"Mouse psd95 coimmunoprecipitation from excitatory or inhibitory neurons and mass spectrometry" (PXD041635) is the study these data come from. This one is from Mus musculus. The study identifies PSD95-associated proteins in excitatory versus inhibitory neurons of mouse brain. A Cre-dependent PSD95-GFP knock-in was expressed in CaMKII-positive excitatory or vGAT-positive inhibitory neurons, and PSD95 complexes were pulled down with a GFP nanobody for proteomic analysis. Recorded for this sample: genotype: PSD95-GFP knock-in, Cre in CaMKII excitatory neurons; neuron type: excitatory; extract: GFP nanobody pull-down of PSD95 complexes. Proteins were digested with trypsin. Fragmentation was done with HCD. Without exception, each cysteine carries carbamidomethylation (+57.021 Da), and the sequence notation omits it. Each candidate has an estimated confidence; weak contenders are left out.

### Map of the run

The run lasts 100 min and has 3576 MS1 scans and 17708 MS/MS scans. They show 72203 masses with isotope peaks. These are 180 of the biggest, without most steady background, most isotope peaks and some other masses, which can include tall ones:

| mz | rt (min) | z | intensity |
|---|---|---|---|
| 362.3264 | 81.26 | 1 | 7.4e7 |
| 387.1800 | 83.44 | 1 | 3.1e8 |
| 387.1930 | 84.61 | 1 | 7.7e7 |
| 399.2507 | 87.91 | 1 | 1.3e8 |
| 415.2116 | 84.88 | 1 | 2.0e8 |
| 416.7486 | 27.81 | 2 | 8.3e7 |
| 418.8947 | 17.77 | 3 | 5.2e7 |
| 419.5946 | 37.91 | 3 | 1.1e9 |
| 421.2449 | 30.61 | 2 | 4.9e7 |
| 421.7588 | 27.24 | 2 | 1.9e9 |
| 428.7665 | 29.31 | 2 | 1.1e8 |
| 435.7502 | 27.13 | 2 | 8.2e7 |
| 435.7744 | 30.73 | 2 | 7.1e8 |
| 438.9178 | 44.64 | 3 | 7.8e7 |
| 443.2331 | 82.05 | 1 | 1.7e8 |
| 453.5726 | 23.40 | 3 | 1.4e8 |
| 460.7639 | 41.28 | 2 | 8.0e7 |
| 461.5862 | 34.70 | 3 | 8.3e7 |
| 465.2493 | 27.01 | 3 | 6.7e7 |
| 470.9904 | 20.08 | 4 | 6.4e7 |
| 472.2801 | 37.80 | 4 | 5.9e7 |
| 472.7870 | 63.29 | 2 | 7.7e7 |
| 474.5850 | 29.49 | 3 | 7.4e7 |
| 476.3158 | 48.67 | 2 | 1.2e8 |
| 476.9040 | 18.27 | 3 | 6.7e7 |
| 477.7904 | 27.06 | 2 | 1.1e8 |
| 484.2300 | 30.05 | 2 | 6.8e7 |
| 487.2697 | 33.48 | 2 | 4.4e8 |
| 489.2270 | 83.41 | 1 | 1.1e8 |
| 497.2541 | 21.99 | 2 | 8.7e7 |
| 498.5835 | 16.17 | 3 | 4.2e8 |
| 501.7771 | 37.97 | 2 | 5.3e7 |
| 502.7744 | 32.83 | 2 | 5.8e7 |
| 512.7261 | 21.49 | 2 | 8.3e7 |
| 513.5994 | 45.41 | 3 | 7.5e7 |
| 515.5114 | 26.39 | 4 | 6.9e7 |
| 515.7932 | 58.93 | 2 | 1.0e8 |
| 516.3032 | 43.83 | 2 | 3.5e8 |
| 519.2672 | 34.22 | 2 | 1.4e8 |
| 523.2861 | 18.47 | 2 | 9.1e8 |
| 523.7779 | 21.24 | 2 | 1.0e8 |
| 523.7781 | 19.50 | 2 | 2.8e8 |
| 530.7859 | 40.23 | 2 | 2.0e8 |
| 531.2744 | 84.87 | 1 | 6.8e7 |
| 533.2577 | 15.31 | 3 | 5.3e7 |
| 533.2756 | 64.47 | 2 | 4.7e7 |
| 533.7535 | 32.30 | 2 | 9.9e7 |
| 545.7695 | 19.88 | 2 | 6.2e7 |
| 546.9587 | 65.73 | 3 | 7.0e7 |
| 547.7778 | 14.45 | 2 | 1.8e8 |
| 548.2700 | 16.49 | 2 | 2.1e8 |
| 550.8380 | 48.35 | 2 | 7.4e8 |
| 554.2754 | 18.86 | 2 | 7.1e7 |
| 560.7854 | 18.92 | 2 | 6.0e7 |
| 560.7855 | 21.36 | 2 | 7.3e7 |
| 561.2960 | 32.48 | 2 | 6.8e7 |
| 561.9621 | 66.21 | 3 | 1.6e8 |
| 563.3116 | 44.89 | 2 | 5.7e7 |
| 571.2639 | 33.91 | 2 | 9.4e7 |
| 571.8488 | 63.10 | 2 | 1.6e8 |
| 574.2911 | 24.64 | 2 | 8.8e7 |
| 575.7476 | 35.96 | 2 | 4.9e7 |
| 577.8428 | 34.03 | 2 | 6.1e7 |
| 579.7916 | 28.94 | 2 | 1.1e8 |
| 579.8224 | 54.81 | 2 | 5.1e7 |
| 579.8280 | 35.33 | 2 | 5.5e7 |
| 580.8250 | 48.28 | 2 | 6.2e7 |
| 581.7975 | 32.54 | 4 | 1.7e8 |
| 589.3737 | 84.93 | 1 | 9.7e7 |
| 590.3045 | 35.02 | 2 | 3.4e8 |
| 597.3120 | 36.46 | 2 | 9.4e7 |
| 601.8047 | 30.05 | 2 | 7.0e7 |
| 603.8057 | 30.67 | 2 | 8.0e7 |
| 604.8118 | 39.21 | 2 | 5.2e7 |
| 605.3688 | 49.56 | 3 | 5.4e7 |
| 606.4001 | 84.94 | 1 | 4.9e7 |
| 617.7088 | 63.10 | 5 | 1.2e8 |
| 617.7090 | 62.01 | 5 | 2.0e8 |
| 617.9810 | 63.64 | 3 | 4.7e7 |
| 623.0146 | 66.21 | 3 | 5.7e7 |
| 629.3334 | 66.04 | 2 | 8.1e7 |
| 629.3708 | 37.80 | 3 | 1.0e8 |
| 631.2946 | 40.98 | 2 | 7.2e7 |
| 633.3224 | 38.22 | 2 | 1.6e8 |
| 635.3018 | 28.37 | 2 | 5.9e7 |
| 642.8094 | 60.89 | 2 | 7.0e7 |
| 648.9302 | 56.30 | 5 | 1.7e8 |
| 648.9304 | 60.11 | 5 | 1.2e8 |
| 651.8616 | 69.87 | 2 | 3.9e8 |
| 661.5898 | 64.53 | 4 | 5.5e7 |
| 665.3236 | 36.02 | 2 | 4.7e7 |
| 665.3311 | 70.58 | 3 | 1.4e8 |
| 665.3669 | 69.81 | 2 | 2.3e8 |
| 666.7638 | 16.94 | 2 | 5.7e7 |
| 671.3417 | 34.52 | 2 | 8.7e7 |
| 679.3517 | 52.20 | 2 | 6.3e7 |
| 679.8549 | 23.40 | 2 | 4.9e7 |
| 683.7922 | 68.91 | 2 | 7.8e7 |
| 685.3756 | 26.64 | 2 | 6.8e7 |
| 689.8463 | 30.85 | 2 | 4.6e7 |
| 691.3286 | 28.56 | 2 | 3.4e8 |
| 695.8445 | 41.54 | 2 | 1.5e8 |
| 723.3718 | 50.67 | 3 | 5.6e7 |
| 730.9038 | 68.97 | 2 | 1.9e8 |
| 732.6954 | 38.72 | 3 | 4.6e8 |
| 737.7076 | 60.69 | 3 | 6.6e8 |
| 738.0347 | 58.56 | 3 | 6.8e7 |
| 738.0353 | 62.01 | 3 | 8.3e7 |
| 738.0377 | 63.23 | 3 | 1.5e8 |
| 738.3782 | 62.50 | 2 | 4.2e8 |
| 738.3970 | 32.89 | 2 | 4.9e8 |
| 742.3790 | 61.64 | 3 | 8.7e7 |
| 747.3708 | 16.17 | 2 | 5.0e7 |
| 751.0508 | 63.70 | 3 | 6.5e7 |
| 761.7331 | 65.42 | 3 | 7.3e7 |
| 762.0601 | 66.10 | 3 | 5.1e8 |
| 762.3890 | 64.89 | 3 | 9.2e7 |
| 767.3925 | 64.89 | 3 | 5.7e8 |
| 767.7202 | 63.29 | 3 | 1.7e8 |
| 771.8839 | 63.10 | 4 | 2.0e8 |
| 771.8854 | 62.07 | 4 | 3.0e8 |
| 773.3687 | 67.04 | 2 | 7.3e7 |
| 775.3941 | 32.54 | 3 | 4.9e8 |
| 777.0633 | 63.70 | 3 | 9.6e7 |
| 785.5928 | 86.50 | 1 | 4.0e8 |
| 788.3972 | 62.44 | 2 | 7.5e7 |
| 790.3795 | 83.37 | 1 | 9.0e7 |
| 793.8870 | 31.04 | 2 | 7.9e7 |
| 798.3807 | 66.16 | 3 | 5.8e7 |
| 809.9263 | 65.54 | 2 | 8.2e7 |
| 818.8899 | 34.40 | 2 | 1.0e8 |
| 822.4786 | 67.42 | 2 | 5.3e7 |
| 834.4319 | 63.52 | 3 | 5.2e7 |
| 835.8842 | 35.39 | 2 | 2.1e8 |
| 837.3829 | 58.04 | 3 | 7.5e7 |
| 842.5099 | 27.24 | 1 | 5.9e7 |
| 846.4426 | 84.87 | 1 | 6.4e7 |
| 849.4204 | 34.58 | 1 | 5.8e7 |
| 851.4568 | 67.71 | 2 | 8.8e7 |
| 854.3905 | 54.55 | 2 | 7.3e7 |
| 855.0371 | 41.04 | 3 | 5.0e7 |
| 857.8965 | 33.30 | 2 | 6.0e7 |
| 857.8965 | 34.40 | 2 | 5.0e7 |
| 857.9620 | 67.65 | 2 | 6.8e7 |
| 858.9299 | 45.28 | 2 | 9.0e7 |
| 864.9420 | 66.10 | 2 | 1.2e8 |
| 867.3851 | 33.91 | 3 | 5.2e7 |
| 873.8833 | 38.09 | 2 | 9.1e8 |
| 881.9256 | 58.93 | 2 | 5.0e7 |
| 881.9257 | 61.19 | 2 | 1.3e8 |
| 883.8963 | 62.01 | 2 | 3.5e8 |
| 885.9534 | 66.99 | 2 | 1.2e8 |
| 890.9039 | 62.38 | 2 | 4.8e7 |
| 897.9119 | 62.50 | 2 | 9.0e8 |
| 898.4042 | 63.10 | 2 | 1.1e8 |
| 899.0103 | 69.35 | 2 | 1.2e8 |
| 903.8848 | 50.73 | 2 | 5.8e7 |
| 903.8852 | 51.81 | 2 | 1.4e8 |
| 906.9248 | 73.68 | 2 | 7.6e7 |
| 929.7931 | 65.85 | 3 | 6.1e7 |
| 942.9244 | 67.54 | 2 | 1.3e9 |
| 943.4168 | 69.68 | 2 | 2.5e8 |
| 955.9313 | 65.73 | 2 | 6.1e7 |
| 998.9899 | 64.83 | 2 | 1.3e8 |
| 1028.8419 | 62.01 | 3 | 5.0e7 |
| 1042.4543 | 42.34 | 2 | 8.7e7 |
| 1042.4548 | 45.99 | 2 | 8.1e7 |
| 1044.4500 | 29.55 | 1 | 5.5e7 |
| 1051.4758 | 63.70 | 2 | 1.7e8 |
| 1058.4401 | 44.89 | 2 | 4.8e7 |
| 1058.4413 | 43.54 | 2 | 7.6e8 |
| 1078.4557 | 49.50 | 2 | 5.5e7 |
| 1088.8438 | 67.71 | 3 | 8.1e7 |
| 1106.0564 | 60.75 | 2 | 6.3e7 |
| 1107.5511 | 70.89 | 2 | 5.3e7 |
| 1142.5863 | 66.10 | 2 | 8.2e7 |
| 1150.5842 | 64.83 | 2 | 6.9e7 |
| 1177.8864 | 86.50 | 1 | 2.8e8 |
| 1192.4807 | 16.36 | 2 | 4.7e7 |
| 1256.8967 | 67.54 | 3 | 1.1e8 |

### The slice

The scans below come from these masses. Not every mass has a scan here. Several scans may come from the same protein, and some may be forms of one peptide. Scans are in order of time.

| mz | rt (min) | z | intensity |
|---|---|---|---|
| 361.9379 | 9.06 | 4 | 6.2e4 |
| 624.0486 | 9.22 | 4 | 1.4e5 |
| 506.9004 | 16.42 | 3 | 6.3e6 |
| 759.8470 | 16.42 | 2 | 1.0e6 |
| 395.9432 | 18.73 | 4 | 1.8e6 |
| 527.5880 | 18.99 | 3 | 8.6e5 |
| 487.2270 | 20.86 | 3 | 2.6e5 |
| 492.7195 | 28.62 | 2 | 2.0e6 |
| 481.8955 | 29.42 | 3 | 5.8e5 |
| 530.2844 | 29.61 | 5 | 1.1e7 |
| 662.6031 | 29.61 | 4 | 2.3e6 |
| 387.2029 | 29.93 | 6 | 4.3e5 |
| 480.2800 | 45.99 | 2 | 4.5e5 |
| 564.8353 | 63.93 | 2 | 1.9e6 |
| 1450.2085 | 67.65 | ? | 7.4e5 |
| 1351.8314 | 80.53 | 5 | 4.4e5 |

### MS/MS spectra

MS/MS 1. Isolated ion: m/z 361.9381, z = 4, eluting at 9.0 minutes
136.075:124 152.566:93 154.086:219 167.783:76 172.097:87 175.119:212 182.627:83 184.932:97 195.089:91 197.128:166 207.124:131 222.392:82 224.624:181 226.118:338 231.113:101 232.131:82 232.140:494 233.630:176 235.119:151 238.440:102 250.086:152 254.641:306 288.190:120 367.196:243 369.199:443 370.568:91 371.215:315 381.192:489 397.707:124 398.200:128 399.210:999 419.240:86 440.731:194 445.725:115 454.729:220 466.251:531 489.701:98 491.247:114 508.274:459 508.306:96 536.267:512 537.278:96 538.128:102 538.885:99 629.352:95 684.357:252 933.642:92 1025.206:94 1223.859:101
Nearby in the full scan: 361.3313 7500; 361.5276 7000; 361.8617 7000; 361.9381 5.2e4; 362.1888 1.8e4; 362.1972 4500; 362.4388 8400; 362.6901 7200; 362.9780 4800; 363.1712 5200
Top candidate: RGAGGHPQFAPHGR
Chance of being right: 0.99
Source protein: IQ motif and SEC7 domain-containing protein 2 (Iqsec2, Q5DU25)
Peak identities: y1+ = 175.12 | int. GH = 195.09 | int. HP-CO = 207.12 | int. PQ = 226.12 | y2+ = 232.14 | y4++ = 233.63 | int. HP = 235.12 | y3+ = 369.20 | a5+ = 371.22 | b8++ = 381.19 | y7-NH3++ = 398.20 | b5+ = 399.21 | b9-H2O++ = 445.73 | b9++ = 454.73 | y4+ = 466.25 | a6+ = 508.27 | b6+ = 536.27 | y6+ = 684.36

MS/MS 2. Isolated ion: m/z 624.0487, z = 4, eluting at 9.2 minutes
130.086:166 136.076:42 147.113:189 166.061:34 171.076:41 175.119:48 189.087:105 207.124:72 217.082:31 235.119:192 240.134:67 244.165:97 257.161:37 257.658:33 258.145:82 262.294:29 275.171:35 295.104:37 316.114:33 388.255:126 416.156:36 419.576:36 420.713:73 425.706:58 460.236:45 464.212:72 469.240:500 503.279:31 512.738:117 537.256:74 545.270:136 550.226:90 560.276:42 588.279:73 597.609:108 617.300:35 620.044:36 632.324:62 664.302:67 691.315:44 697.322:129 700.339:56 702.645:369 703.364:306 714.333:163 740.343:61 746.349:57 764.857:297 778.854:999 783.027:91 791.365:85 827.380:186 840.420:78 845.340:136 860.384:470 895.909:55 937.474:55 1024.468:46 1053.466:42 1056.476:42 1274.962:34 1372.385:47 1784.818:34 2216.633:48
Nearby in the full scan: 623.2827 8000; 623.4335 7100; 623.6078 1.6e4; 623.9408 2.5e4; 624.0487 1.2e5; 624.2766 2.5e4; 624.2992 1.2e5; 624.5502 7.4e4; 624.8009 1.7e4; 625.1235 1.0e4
Top candidate: RTQSSGQDGRPQEEPHAEDLQK
Chance of being right: 0.99
Source protein: Phosphatidylinositol 4-phosphate 5-kinase type-1 gamma (Pip5k1c, O70161)
Peak identities: y1-NH3+ = 130.09 | y1+ = 147.11 | int. PH-CO = 207.12 | int. PH = 235.12 | y2-H2O+ = 257.16 | y2-NH3+ = 258.15 | y2+ = 275.17 | int. AED = 316.11 | y3+ = 388.26 | y7++ = 420.71 | y8-H2O++ = 460.24 | y8++ = 469.24 | y4+ = 503.28 | b10++ = 537.26 | y14+++ = 545.27 | int. PHAED = 550.23 | b5+ = 560.28 | b16+++ = 597.61 | b6+ = 617.30 | y5+ = 632.32 | b18+++ = 664.30 | b19+++ = 702.65 | y6+ = 703.36 | b13++ = 714.33 | b20+++ = 740.34 | b14++ = 778.85 | b21+++ = 783.03 | b15++ = 827.38 | y7+ = 840.42 | b8+ = 860.38 | b16++ = 895.91 | y8+ = 937.47 | b19++ = 1053.47 | b10-NH3+ = 1056.48

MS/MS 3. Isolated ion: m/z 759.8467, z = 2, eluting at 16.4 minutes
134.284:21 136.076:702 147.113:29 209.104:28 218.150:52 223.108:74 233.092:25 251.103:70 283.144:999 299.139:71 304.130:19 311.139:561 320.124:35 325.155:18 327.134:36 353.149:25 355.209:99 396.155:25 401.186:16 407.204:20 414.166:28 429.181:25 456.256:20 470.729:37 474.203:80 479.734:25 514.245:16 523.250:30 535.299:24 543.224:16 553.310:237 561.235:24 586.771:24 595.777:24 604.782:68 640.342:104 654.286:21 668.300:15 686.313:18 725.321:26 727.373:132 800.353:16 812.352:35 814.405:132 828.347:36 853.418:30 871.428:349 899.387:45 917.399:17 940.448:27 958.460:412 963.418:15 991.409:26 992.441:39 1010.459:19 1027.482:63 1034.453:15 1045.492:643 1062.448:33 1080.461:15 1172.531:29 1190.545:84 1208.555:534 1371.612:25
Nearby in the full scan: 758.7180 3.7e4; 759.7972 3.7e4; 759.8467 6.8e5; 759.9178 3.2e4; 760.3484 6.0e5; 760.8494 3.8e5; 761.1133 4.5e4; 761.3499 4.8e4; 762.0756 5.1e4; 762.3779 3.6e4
Top candidate: FYYSSGSSSPTHAK
Chance of being right: 0.99
Source protein: Claudin-11 (Cldn11, Q60771)
Peak identities: imm. Y = 136.08 | y1+ = 147.11 | int. HA = 209.10 | y2+ = 218.15 | int. YS-CO = 223.11 | int. YS-H2O = 233.09 | int. YS = 251.10 | a2+ = 283.14 | int. YY-CO = 299.14 | b2+ = 311.14 | int. YY = 327.13 | y3+ = 355.21 | int. YYS-H2O = 396.16 | int. PTHA = 407.20 | int. YYS = 414.17 | y4+ = 456.26 | y10-H2O++ = 470.73 | b3+ = 474.20 | y10++ = 479.73 | y11-H2O++ = 514.25 | y11++ = 523.25 | y5-H2O+ = 535.30 | b4-H2O+ = 543.22 | y5+ = 553.31 | b4+ = 561.24 | y12-H2O++ = 595.78 | y12++ = 604.78 | y6+ = 640.34 | y13++ = 686.31 | y7+ = 727.37 | y8+ = 814.41 | y9-H2O+ = 853.42 | y9+ = 871.43 | y10-H2O+ = 940.45 | y10+ = 958.46 | y11-H2O+ = 1027.48 | y11+ = 1045.49 | y12-H2O+ = 1190.55 | y12+ = 1208.56 | y13+ = 1371.61

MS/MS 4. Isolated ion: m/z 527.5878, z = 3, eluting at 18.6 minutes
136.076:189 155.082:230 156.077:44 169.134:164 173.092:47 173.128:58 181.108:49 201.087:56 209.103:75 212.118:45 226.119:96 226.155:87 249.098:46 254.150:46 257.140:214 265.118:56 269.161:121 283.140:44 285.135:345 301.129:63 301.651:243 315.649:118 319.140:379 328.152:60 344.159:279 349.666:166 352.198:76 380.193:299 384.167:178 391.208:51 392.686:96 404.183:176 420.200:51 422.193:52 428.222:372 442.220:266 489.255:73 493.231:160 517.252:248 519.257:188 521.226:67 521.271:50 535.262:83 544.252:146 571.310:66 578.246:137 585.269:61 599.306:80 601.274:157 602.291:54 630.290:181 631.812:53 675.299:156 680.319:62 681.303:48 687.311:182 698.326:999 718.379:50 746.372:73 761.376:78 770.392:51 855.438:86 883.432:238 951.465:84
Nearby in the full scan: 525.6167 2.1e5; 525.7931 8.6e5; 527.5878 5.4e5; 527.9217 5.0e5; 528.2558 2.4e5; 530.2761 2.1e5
Top candidate: HFHAHGPVPGPQHY
Chance of being right: 0.99
Source protein: IQ motif and SEC7 domain-containing protein 2 (Iqsec2, Q5DU25)
Peak identities: imm. Y = 136.08 | int. GP = 155.08 | int. HA-CO = 181.11 | int. HA = 209.10 | int. PQ = 226.12 | int. GPV = 254.15 | a2+ = 257.14 | int. GPQ = 283.14 | b2+ = 285.14 | y2-H2O+ = 301.13 | b5++ = 315.65 | y2+ = 319.14 | b6++ = 344.16 | y6++ = 349.67 | int. PGPQ = 380.19 | int. HGPV = 391.21 | b7++ = 392.69 | b3-H2O+ = 404.18 | int. GPQH = 420.20 | b3+ = 422.19 | b8++ = 442.22 | b4+ = 493.23 | int. PGPQH = 517.25 | b10++ = 519.26 | y4+ = 544.25 | y5+ = 601.27 | a5+ = 602.29 | b5+ = 630.29 | b12++ = 631.81 | y6-NH3+ = 681.30 | b6+ = 687.31 | y6+ = 698.33 | a8+ = 855.44 | b8+ = 883.43 | y9+ = 951.47

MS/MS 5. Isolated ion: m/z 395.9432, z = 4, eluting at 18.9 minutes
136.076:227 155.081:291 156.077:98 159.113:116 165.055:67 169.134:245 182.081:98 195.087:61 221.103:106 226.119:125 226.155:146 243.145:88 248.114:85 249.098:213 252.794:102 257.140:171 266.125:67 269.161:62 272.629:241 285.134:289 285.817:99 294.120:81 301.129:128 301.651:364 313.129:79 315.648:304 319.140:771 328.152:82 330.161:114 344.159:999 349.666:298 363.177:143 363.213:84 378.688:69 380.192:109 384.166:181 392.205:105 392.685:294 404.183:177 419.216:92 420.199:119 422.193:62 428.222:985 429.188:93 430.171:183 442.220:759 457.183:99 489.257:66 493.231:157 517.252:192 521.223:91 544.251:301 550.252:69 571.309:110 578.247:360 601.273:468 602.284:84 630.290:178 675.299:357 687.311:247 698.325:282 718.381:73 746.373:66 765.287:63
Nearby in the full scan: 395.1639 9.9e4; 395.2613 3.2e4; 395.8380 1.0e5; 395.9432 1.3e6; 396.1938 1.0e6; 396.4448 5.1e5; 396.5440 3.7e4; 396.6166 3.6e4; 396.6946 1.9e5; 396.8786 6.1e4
Same neutral mass as scan 4, in a different charge state and at about the same time. Shared peaks include scan 4's b6++, b7++, b8++, y2+, y4+, y5+, y6+ and y6++.
Top candidate: HFHAHGPVPGPQHY
Chance of being right: 0.99
Source protein: IQ motif and SEC7 domain-containing protein 2 (Iqsec2, Q5DU25)
Peak identities: imm. Y = 136.08 | int. GP = 155.08 | y1+ = 182.08 | int. HG = 195.09 | int. PQ = 226.12 | a2+ = 257.14 | int. QH = 266.13 | y4++ = 272.63 | b2+ = 285.13 | y2-H2O+ = 301.13 | b5++ = 315.65 | y2+ = 319.14 | b6++ = 344.16 | y6++ = 349.67 | int. PQH = 363.18 | int. PGPQ = 380.19 | b7++ = 392.69 | b3-H2O+ = 404.18 | int. GPQH = 420.20 | b3+ = 422.19 | y3-H2O+ = 429.19 | y3-NH3+ = 430.17 | b8++ = 442.22 | b4+ = 493.23 | int. PGPQH = 517.25 | y4+ = 544.25 | y5+ = 601.27 | b5+ = 630.29 | b6+ = 687.31 | y6+ = 698.33

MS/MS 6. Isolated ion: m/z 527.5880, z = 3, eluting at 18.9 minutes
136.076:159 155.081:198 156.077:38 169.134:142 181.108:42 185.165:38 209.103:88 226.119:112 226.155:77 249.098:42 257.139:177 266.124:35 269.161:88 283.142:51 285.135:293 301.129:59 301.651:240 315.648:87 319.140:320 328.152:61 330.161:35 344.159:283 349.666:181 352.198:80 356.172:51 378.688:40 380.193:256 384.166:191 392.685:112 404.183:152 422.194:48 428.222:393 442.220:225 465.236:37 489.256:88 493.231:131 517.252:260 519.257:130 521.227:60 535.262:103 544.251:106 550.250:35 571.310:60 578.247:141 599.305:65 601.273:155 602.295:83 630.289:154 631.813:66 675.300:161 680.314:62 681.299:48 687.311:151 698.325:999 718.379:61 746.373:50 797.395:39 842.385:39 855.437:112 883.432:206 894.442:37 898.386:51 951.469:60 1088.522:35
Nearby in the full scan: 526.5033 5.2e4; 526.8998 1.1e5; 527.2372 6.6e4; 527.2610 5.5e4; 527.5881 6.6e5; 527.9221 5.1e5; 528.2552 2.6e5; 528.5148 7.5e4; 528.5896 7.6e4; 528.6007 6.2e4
The same precursor as scan 4 and at about the same time. Shared peaks include scan 4's b10++, b12++, y2+, y4+, y5+, y6+, y6++ and y9+.
Top candidate: HFHAHGPVPGPQHY
Chance of being right: 0.99
Source protein: IQ motif and SEC7 domain-containing protein 2 (Iqsec2, Q5DU25)
Peak identities: imm. Y = 136.08 | int. GP = 155.08 | int. HA-CO = 181.11 | int. HA = 209.10 | int. PQ = 226.12 | a2+ = 257.14 | int. QH = 266.12 | int. GPQ = 283.14 | b2+ = 285.14 | y2-H2O+ = 301.13 | b5++ = 315.65 | y2+ = 319.14 | b6++ = 344.16 | y6++ = 349.67 | int. FHA = 356.17 | int. PGPQ = 380.19 | b7++ = 392.69 | b3-H2O+ = 404.18 | b3+ = 422.19 | b8++ = 442.22 | a4+ = 465.24 | b4+ = 493.23 | int. PGPQH = 517.25 | b10++ = 519.26 | y4+ = 544.25 | y5+ = 601.27 | a5+ = 602.30 | b5+ = 630.29 | b12++ = 631.81 | y6-NH3+ = 681.30 | b6+ = 687.31 | y6+ = 698.33 | y7+ = 797.40 | a8+ = 855.44 | b8+ = 883.43 | y8+ = 894.44 | y9+ = 951.47 | y10+ = 1088.52

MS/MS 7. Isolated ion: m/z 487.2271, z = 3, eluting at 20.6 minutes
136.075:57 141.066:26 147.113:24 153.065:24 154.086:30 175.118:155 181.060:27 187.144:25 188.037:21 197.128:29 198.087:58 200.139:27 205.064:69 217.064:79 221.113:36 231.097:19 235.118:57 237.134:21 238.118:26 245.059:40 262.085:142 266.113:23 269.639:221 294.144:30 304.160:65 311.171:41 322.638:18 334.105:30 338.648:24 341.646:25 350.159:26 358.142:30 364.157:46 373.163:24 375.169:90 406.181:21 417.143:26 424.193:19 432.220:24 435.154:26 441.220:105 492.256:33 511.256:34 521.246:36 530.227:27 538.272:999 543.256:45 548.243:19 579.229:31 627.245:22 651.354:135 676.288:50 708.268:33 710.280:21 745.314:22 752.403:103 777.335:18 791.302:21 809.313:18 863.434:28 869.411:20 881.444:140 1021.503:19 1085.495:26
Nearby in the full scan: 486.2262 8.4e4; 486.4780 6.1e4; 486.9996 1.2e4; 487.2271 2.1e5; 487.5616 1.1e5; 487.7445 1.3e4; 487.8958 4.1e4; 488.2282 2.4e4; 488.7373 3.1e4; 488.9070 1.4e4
Top candidate: M[Oxidation]NIGM[Oxidation]ETLPHER
Chance of being right: 0.99
Source protein: Adhesion G protein-coupled receptor B3 (Adgrb3, Q80ZF8)
Peak identities: y1+ = 175.12 | b2-CH4SO+ = 198.09 | int. GM[Oxidation] = 205.06 | y3++ = 221.11 | int. ET = 231.10 | int. PH = 235.12 | b2-NH3+ = 245.06 | b2+ = 262.09 | y4++ = 269.64 | y2+ = 304.16 | b3-CH4SO+ = 311.17 | int. GM[Oxidation]E = 334.11 | b3-NH3+ = 358.14 | int. PHE = 364.16 | b3+ = 375.17 | y3-NH3+ = 424.19 | y7-H2O++ = 432.22 | int. GM[Oxidation]ET = 435.15 | y3+ = 441.22 | y9-CH4SO++ = 511.26 | y4-NH3+ = 521.25 | y4+ = 538.27 | y9++ = 543.26 | b5+ = 579.23 | y5+ = 651.35 | b6+ = 708.27 | b7-CH4SO+ = 745.31 | y6+ = 752.40 | b7-H2O+ = 791.30 | b7+ = 809.31 | y7-H2O+ = 863.43 | y7+ = 881.44 | y9-CH4SO+ = 1021.50 | y9+ = 1085.50

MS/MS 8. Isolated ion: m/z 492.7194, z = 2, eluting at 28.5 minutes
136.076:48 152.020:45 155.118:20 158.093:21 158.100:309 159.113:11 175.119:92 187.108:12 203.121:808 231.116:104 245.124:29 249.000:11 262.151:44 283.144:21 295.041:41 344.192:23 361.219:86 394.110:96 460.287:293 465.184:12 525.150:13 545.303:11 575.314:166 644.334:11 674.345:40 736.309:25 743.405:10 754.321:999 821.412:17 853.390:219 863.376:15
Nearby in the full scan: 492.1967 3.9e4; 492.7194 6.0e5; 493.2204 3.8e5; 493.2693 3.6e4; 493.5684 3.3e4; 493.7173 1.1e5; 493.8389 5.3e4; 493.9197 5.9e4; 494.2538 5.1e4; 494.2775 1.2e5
Top candidate: MVSM[Oxidation]VMDR
Chance of being right: 0.70
Close rivals: something unlisted (confidence 0.30)
Source protein: Cohesin subunit SA-3 (Stag3, O70576), if the peptide is right
Peak identities: y1-NH3+ = 158.09 | int. VS-CO = 159.11 | y1+ = 175.12 | int. VS = 187.11 | a2+ = 203.12 | b2+ = 231.12 | b4+ = 465.18 | y6-H2O+ = 736.31 | y6+ = 754.32 | y7+ = 853.39

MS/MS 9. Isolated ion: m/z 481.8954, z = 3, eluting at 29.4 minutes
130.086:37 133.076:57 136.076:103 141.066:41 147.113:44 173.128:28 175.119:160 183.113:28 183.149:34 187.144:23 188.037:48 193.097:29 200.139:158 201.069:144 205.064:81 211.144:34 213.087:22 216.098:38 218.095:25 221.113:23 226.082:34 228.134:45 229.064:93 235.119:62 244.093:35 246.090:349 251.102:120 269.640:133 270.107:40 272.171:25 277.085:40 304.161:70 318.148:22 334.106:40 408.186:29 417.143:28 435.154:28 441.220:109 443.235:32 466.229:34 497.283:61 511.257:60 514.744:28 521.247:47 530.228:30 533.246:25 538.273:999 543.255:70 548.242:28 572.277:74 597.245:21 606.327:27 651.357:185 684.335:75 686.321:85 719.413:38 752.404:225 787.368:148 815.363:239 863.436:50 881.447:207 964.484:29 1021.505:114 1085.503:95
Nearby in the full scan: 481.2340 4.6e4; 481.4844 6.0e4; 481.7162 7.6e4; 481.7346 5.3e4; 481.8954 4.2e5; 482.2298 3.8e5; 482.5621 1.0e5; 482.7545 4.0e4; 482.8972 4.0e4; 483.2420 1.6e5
Relative to scan 7, this peptide measures about 16.00 Da lighter. Recurring here: scan 7's y3++, y4+, y4++, y5+, y6+, y7+, y9+ and y9++. Moved by the same mass: scan 7's b2+ to 246.09.
Top candidate: MNIGM[Oxidation]ETLPHER
Chance of being right: 0.99
Source protein: Adhesion G protein-coupled receptor B3 (Adgrb3, Q80ZF8)
Peak identities: y1+ = 175.12 | int. LP-CO = 183.15 | int. NI-CO = 200.14 | int. GM[Oxidation] = 205.06 | int. LP = 211.14 | a2+ = 218.10 | y3++ = 221.11 | int. NI = 228.13 | b2-NH3+ = 229.06 | int. PH = 235.12 | b2+ = 246.09 | y4++ = 269.64 | int. M[Oxidation]E = 277.09 | y2+ = 304.16 | int. IGM[Oxidation] = 318.15 | int. GM[Oxidation]E = 334.11 | int. GM[Oxidation]ET = 435.15 | y3+ = 441.22 | y9-CH4SO++ = 511.26 | y8++ = 514.74 | y4-NH3+ = 521.25 | y4+ = 538.27 | y9++ = 543.26 | y5+ = 651.36 | y6+ = 752.40 | y7-H2O+ = 863.44 | y7+ = 881.45 | y8-CH4SO+ = 964.48 | y9-CH4SO+ = 1021.51 | y9+ = 1085.50

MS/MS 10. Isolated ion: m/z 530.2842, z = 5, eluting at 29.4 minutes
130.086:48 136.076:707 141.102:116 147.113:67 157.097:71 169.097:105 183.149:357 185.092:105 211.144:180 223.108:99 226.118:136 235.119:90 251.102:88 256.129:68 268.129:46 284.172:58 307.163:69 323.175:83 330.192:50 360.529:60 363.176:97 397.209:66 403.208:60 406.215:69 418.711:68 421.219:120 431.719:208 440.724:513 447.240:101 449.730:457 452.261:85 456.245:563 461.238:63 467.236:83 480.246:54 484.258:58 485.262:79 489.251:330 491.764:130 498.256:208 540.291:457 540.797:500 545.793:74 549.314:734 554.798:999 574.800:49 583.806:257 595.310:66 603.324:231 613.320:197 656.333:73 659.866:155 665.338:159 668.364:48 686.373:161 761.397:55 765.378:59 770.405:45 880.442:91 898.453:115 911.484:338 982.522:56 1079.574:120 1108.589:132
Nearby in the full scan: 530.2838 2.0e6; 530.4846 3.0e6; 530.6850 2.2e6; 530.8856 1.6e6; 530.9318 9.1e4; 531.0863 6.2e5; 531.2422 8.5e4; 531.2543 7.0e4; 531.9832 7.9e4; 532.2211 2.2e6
Top candidate: HPLHQPTSPLPLYSPAPQHPPAHK
Chance of being right: 0.99
Source protein: IQ motif and SEC7 domain-containing protein 2 (Iqsec2, Q5DU25)
Peak identities: y1-NH3+ = 130.09 | imm. Y = 136.08 | int. PA-CO = 141.10 | y1+ = 147.11 | int. SP-CO = 157.10 | int. PA = 169.10 | int. PL-CO = 183.15 | int. SP = 185.09 | int. PL = 211.14 | int. YS-CO = 223.11 | int. QP = 226.12 | b2+ = 235.12 | int. YS = 251.10 | int. SPA = 256.13 | y2+ = 284.17 | b5++ = 307.16 | b3-H2O+ = 330.19 | y10+++ = 360.53 | int. HQP = 363.18 | b7-H2O++ = 397.21 | int. HPPA = 403.21 | b7++ = 406.22 | b8-H2O++ = 440.72 | b8++ = 449.73 | y4+ = 452.26 | y8++ = 456.25 | int. PLYS = 461.24 | b4+ = 485.26 | b9-H2O++ = 489.25 | y9++ = 491.76 | b9++ = 498.26 | y10++ = 540.29 | y10++ isotope = 540.80 | b10-H2O++ = 545.79 | y5+ = 549.31 | b10++ = 554.80 | y11-H2O++ = 574.80 | y11++ = 583.81 | b5-H2O+ = 595.31 | b11++ = 603.32 | b5+ = 613.32 | y12-H2O++ = 656.33 | b12++ = 659.87 | y12++ = 665.34 | y6+ = 686.37 | y14-H2O++ = 761.40 | y14++ = 770.41 | b8-H2O+ = 880.44 | b8+ = 898.45 | y8+ = 911.48 | y9+ = 982.52 | y10+ = 1079.57 | b10+ = 1108.59

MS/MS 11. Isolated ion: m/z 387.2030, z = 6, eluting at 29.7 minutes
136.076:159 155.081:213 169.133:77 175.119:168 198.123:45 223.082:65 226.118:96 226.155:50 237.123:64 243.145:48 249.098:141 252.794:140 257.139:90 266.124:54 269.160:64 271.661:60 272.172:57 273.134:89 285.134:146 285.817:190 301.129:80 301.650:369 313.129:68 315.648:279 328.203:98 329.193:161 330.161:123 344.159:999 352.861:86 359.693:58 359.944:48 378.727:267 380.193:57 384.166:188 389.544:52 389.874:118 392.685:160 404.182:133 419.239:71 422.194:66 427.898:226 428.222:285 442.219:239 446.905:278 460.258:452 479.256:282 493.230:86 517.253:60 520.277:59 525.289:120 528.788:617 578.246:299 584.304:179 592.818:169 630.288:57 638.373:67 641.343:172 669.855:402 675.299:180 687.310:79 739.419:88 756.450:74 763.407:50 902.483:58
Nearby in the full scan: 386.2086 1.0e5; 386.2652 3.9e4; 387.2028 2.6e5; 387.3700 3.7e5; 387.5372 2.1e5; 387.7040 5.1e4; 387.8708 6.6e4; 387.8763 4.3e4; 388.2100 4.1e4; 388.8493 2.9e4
Against scan 5, this peptide measures about 737.43 Da heavier. The peaks in common include scan 5's b3+, b4+, b5+, b5++, b6+, b6++, b7++ and b8++. Shifted by that mass, divided by the ion's charge: that scan's y4++ to 641.34 (y11++ here).
Top candidate: HFHAHGPVPGPQHYTLGRPGR
Chance of being right: 0.99
Source protein: IQ motif and SEC7 domain-containing protein 2 (Iqsec2, Q5DU25)
Peak identities: imm. Y = 136.08 | int. GP = 155.08 | y1+ = 175.12 | int. PQ-CO = 198.12 | int. PQ = 226.12 | a2+ = 257.14 | int. QH = 266.12 | y5++ = 271.66 | int. HY-CO = 273.13 | b2+ = 285.13 | int. HY = 301.13 | b5++ = 315.65 | y6++ = 328.20 | y3+ = 329.19 | b6++ = 344.16 | y9+++ = 352.86 | y7++ = 378.73 | int. PGPQ = 380.19 | b7++ = 392.69 | b3-H2O+ = 404.18 | b3+ = 422.19 | y11+++ = 427.90 | b8++ = 442.22 | y12+++ = 446.91 | y8++ = 460.26 | y13+++ = 479.26 | b4+ = 493.23 | int. PGPQH = 517.25 | y9-NH3++ = 520.28 | y5-NH3+ = 525.29 | y9++ = 528.79 | y10-NH3++ = 584.30 | y10++ = 592.82 | b5+ = 630.29 | y6-NH3+ = 638.37 | y11++ = 641.34 | y12++ = 669.86 | b6+ = 687.31 | y7-NH3+ = 739.42 | y7+ = 756.45 | y8-NH3+ = 902.48

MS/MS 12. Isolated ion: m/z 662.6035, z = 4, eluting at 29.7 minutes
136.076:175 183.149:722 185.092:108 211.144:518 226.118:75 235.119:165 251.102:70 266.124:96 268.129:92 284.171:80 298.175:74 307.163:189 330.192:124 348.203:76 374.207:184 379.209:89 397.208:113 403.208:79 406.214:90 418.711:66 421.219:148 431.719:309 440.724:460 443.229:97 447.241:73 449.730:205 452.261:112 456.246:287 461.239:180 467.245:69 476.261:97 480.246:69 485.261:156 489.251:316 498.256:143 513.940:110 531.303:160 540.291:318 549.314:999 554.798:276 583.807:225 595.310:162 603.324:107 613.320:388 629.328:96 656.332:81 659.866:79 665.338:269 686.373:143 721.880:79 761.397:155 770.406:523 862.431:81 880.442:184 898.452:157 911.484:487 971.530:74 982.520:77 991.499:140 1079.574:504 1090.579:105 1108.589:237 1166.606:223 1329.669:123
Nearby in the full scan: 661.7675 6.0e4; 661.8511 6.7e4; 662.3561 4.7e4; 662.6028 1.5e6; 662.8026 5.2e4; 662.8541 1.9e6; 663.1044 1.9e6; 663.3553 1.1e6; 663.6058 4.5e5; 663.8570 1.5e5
Same neutral mass as scan 10, at another charge and at about the same time. Recurring here: scan 10's y8+, y8++, y9+, y10+, y10++, y11++, y12++ and y14++.
Top candidate: HPLHQPTSPLPLYSPAPQHPPAHK
Chance of being right: 0.99
Source protein: IQ motif and SEC7 domain-containing protein 2 (Iqsec2, Q5DU25)
Peak identities: imm. Y = 136.08 | int. PL-CO = 183.15 | int. SP = 185.09 | int. PL = 211.14 | int. QP = 226.12 | b2+ = 235.12 | int. YS = 251.10 | int. HQ = 266.12 | y2+ = 284.17 | int. SPL = 298.18 | b5++ = 307.16 | b3-H2O+ = 330.19 | b3+ = 348.20 | int. PLY = 374.21 | int. LHQ = 379.21 | b7-H2O++ = 397.21 | int. HPPA = 403.21 | b7++ = 406.21 | b8-H2O++ = 440.72 | b8++ = 449.73 | y4+ = 452.26 | y8++ = 456.25 | int. PLYS = 461.24 | int. PLHQ = 476.26 | b4+ = 485.26 | b9-H2O++ = 489.25 | b9++ = 498.26 | y14+++ = 513.94 | y10++ = 540.29 | y5+ = 549.31 | b10++ = 554.80 | y11++ = 583.81 | b5-H2O+ = 595.31 | b11++ = 603.32 | b5+ = 613.32 | int. PLYSPA = 629.33 | y12-H2O++ = 656.33 | b12++ = 659.87 | y12++ = 665.34 | y6+ = 686.37 | y13++ = 721.88 | y14-H2O++ = 761.40 | y14++ = 770.41 | b8-H2O+ = 880.44 | b8+ = 898.45 | y8+ = 911.48 | y9+ = 982.52 | y10+ = 1079.57 | b10-H2O+ = 1090.58 | b10+ = 1108.59 | y11+ = 1166.61 | y12+ = 1329.67

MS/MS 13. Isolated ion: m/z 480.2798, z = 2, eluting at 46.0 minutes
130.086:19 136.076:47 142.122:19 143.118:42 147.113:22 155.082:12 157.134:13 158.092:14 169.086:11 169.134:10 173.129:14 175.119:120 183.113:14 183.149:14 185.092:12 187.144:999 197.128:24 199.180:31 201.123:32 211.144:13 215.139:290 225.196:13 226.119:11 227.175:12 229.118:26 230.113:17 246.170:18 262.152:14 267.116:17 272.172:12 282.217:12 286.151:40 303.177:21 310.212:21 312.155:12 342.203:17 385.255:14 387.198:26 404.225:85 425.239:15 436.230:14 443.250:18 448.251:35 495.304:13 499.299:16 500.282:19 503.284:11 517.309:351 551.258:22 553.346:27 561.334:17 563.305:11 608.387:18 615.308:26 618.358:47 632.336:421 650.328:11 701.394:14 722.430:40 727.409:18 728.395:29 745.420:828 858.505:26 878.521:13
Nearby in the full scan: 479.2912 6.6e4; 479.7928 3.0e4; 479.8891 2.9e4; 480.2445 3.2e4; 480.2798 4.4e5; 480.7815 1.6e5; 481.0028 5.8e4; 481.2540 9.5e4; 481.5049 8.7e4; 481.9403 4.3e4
Top candidate: TLLDLTQR
Chance of being right: 0.99
Source protein: Adhesion G protein-coupled receptor B3 (Adgrb3, Q80ZF8)
Peak identities: y1-NH3+ = 158.09 | y1+ = 175.12 | a2+ = 187.14 | b2-H2O+ = 197.13 | int. LL-CO = 199.18 | int. LD-CO = 201.12 | b2+ = 215.14 | int. LL = 227.18 | int. LD = 229.12 | int. TQ = 230.11 | y2-NH3+ = 286.15 | y2+ = 303.18 | b3-H2O+ = 310.21 | int. LLD = 342.20 | y3-NH3+ = 387.20 | y3+ = 404.23 | b4-H2O+ = 425.24 | b4+ = 443.25 | y4-H2O+ = 499.30 | y4-NH3+ = 500.28 | y4+ = 517.31 | y5-NH3+ = 615.31 | y5+ = 632.34 | y6-H2O+ = 727.41 | y6-NH3+ = 728.40 | y6+ = 745.42 | y7+ = 858.51

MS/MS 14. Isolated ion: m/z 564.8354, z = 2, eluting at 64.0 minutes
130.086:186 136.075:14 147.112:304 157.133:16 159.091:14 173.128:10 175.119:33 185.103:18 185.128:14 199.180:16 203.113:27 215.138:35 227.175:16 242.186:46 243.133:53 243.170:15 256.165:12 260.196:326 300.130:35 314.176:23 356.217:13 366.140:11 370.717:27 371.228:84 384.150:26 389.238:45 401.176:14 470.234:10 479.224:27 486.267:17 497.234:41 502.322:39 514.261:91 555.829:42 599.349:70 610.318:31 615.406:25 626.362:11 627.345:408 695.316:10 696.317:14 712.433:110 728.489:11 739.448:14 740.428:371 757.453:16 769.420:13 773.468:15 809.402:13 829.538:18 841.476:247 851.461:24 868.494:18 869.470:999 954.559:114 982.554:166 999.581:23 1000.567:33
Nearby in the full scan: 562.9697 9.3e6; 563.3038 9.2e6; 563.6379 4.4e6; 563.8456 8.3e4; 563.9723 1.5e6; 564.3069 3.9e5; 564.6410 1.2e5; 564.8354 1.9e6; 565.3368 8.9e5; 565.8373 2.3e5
Top candidate: GEAQKLLELK
Chance of being right: 0.99
Source protein: Msx2-interacting protein (Spen, Q62504)
Peak identities: y1-NH3+ = 130.09 | y1+ = 147.11 | int. LL-CO = 199.18 | int. LE-CO = 215.14 | int. LL = 227.18 | y2-H2O+ = 242.19 | int. LE = 243.13 | y2-NH3+ = 243.17 | y2+ = 260.20 | b6++ = 314.18 | int. LLE = 356.22 | b7++ = 370.72 | y3-H2O+ = 371.23 | y3+ = 389.24 | a5+ = 486.27 | b5-NH3+ = 497.23 | y4+ = 502.32 | b5+ = 514.26 | prec-H2O++ = 555.83 | a6+ = 599.35 | b6-NH3+ = 610.32 | y5+ = 615.41 | b6+ = 627.35 | a7+ = 712.43 | b7+ = 740.43 | a8+ = 841.48 | b8-H2O+ = 851.46 | b8+ = 869.47 | a9+ = 954.56 | b9+ = 982.55

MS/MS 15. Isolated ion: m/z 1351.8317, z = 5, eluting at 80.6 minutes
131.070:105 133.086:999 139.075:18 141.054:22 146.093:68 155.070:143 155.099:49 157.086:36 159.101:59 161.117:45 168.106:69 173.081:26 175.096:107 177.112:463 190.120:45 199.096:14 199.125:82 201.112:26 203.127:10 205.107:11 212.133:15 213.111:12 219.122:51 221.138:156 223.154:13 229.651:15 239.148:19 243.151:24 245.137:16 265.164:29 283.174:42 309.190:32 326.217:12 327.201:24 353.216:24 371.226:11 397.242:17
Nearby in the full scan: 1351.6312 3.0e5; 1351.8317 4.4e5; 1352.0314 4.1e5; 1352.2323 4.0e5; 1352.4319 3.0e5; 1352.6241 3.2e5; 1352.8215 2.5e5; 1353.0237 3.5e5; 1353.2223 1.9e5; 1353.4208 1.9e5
Top candidate: no peptide assigned

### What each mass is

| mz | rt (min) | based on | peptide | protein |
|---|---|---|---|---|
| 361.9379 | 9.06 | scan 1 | RGAGGHPQFAPHGR | Iqsec2 |
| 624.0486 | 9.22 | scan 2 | RTQSSGQDGRPQEEPHAEDLQK | Pip5k1c |
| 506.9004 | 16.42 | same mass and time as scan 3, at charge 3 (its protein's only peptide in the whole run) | FYYSSGSSSPTHAK | Cldn11 (rests on one peptide) |
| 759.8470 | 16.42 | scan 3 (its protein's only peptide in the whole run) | FYYSSGSSSPTHAK | Cldn11 (rests on one peptide) |
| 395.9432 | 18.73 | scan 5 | HFHAHGPVPGPQHY | Iqsec2 |
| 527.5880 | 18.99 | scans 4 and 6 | HFHAHGPVPGPQHY | Iqsec2 |
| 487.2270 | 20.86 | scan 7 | M[Oxidation]NIGM[Oxidation]ETLPHER | Adgrb3 |
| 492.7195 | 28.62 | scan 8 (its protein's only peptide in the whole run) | MVSM[Oxidation]VMDR (uncertain) | Stag3, if the peptide is right (rests on one peptide) |
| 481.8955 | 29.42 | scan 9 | MNIGM[Oxidation]ETLPHER | Adgrb3 |
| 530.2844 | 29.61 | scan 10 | HPLHQPTSPLPLYSPAPQHPPAHK | Iqsec2 |
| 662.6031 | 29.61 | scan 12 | HPLHQPTSPLPLYSPAPQHPPAHK | Iqsec2 |
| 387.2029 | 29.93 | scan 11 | HFHAHGPVPGPQHYTLGRPGR | Iqsec2 |
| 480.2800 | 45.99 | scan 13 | TLLDLTQR | Adgrb3 |
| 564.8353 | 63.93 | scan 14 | GEAQKLLELK | Spen |
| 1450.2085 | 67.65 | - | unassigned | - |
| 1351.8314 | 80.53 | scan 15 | unassigned | - |

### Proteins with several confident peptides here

- Scans 1, 4, 5, 6, 10, 11 and 12: 4 peptides of IQ motif and SEC7 domain-containing protein 2 (Iqsec2, Q5DU25). These scans cover residues 1311-1331 and 1335-1372 of its 1478 residues.
- Scans 7, 9 and 13: 2 peptides of Adhesion G protein-coupled receptor B3 (Adgrb3, Q80ZF8). These scans cover residues 601-608 and 1328-1339 of its 1522 residues.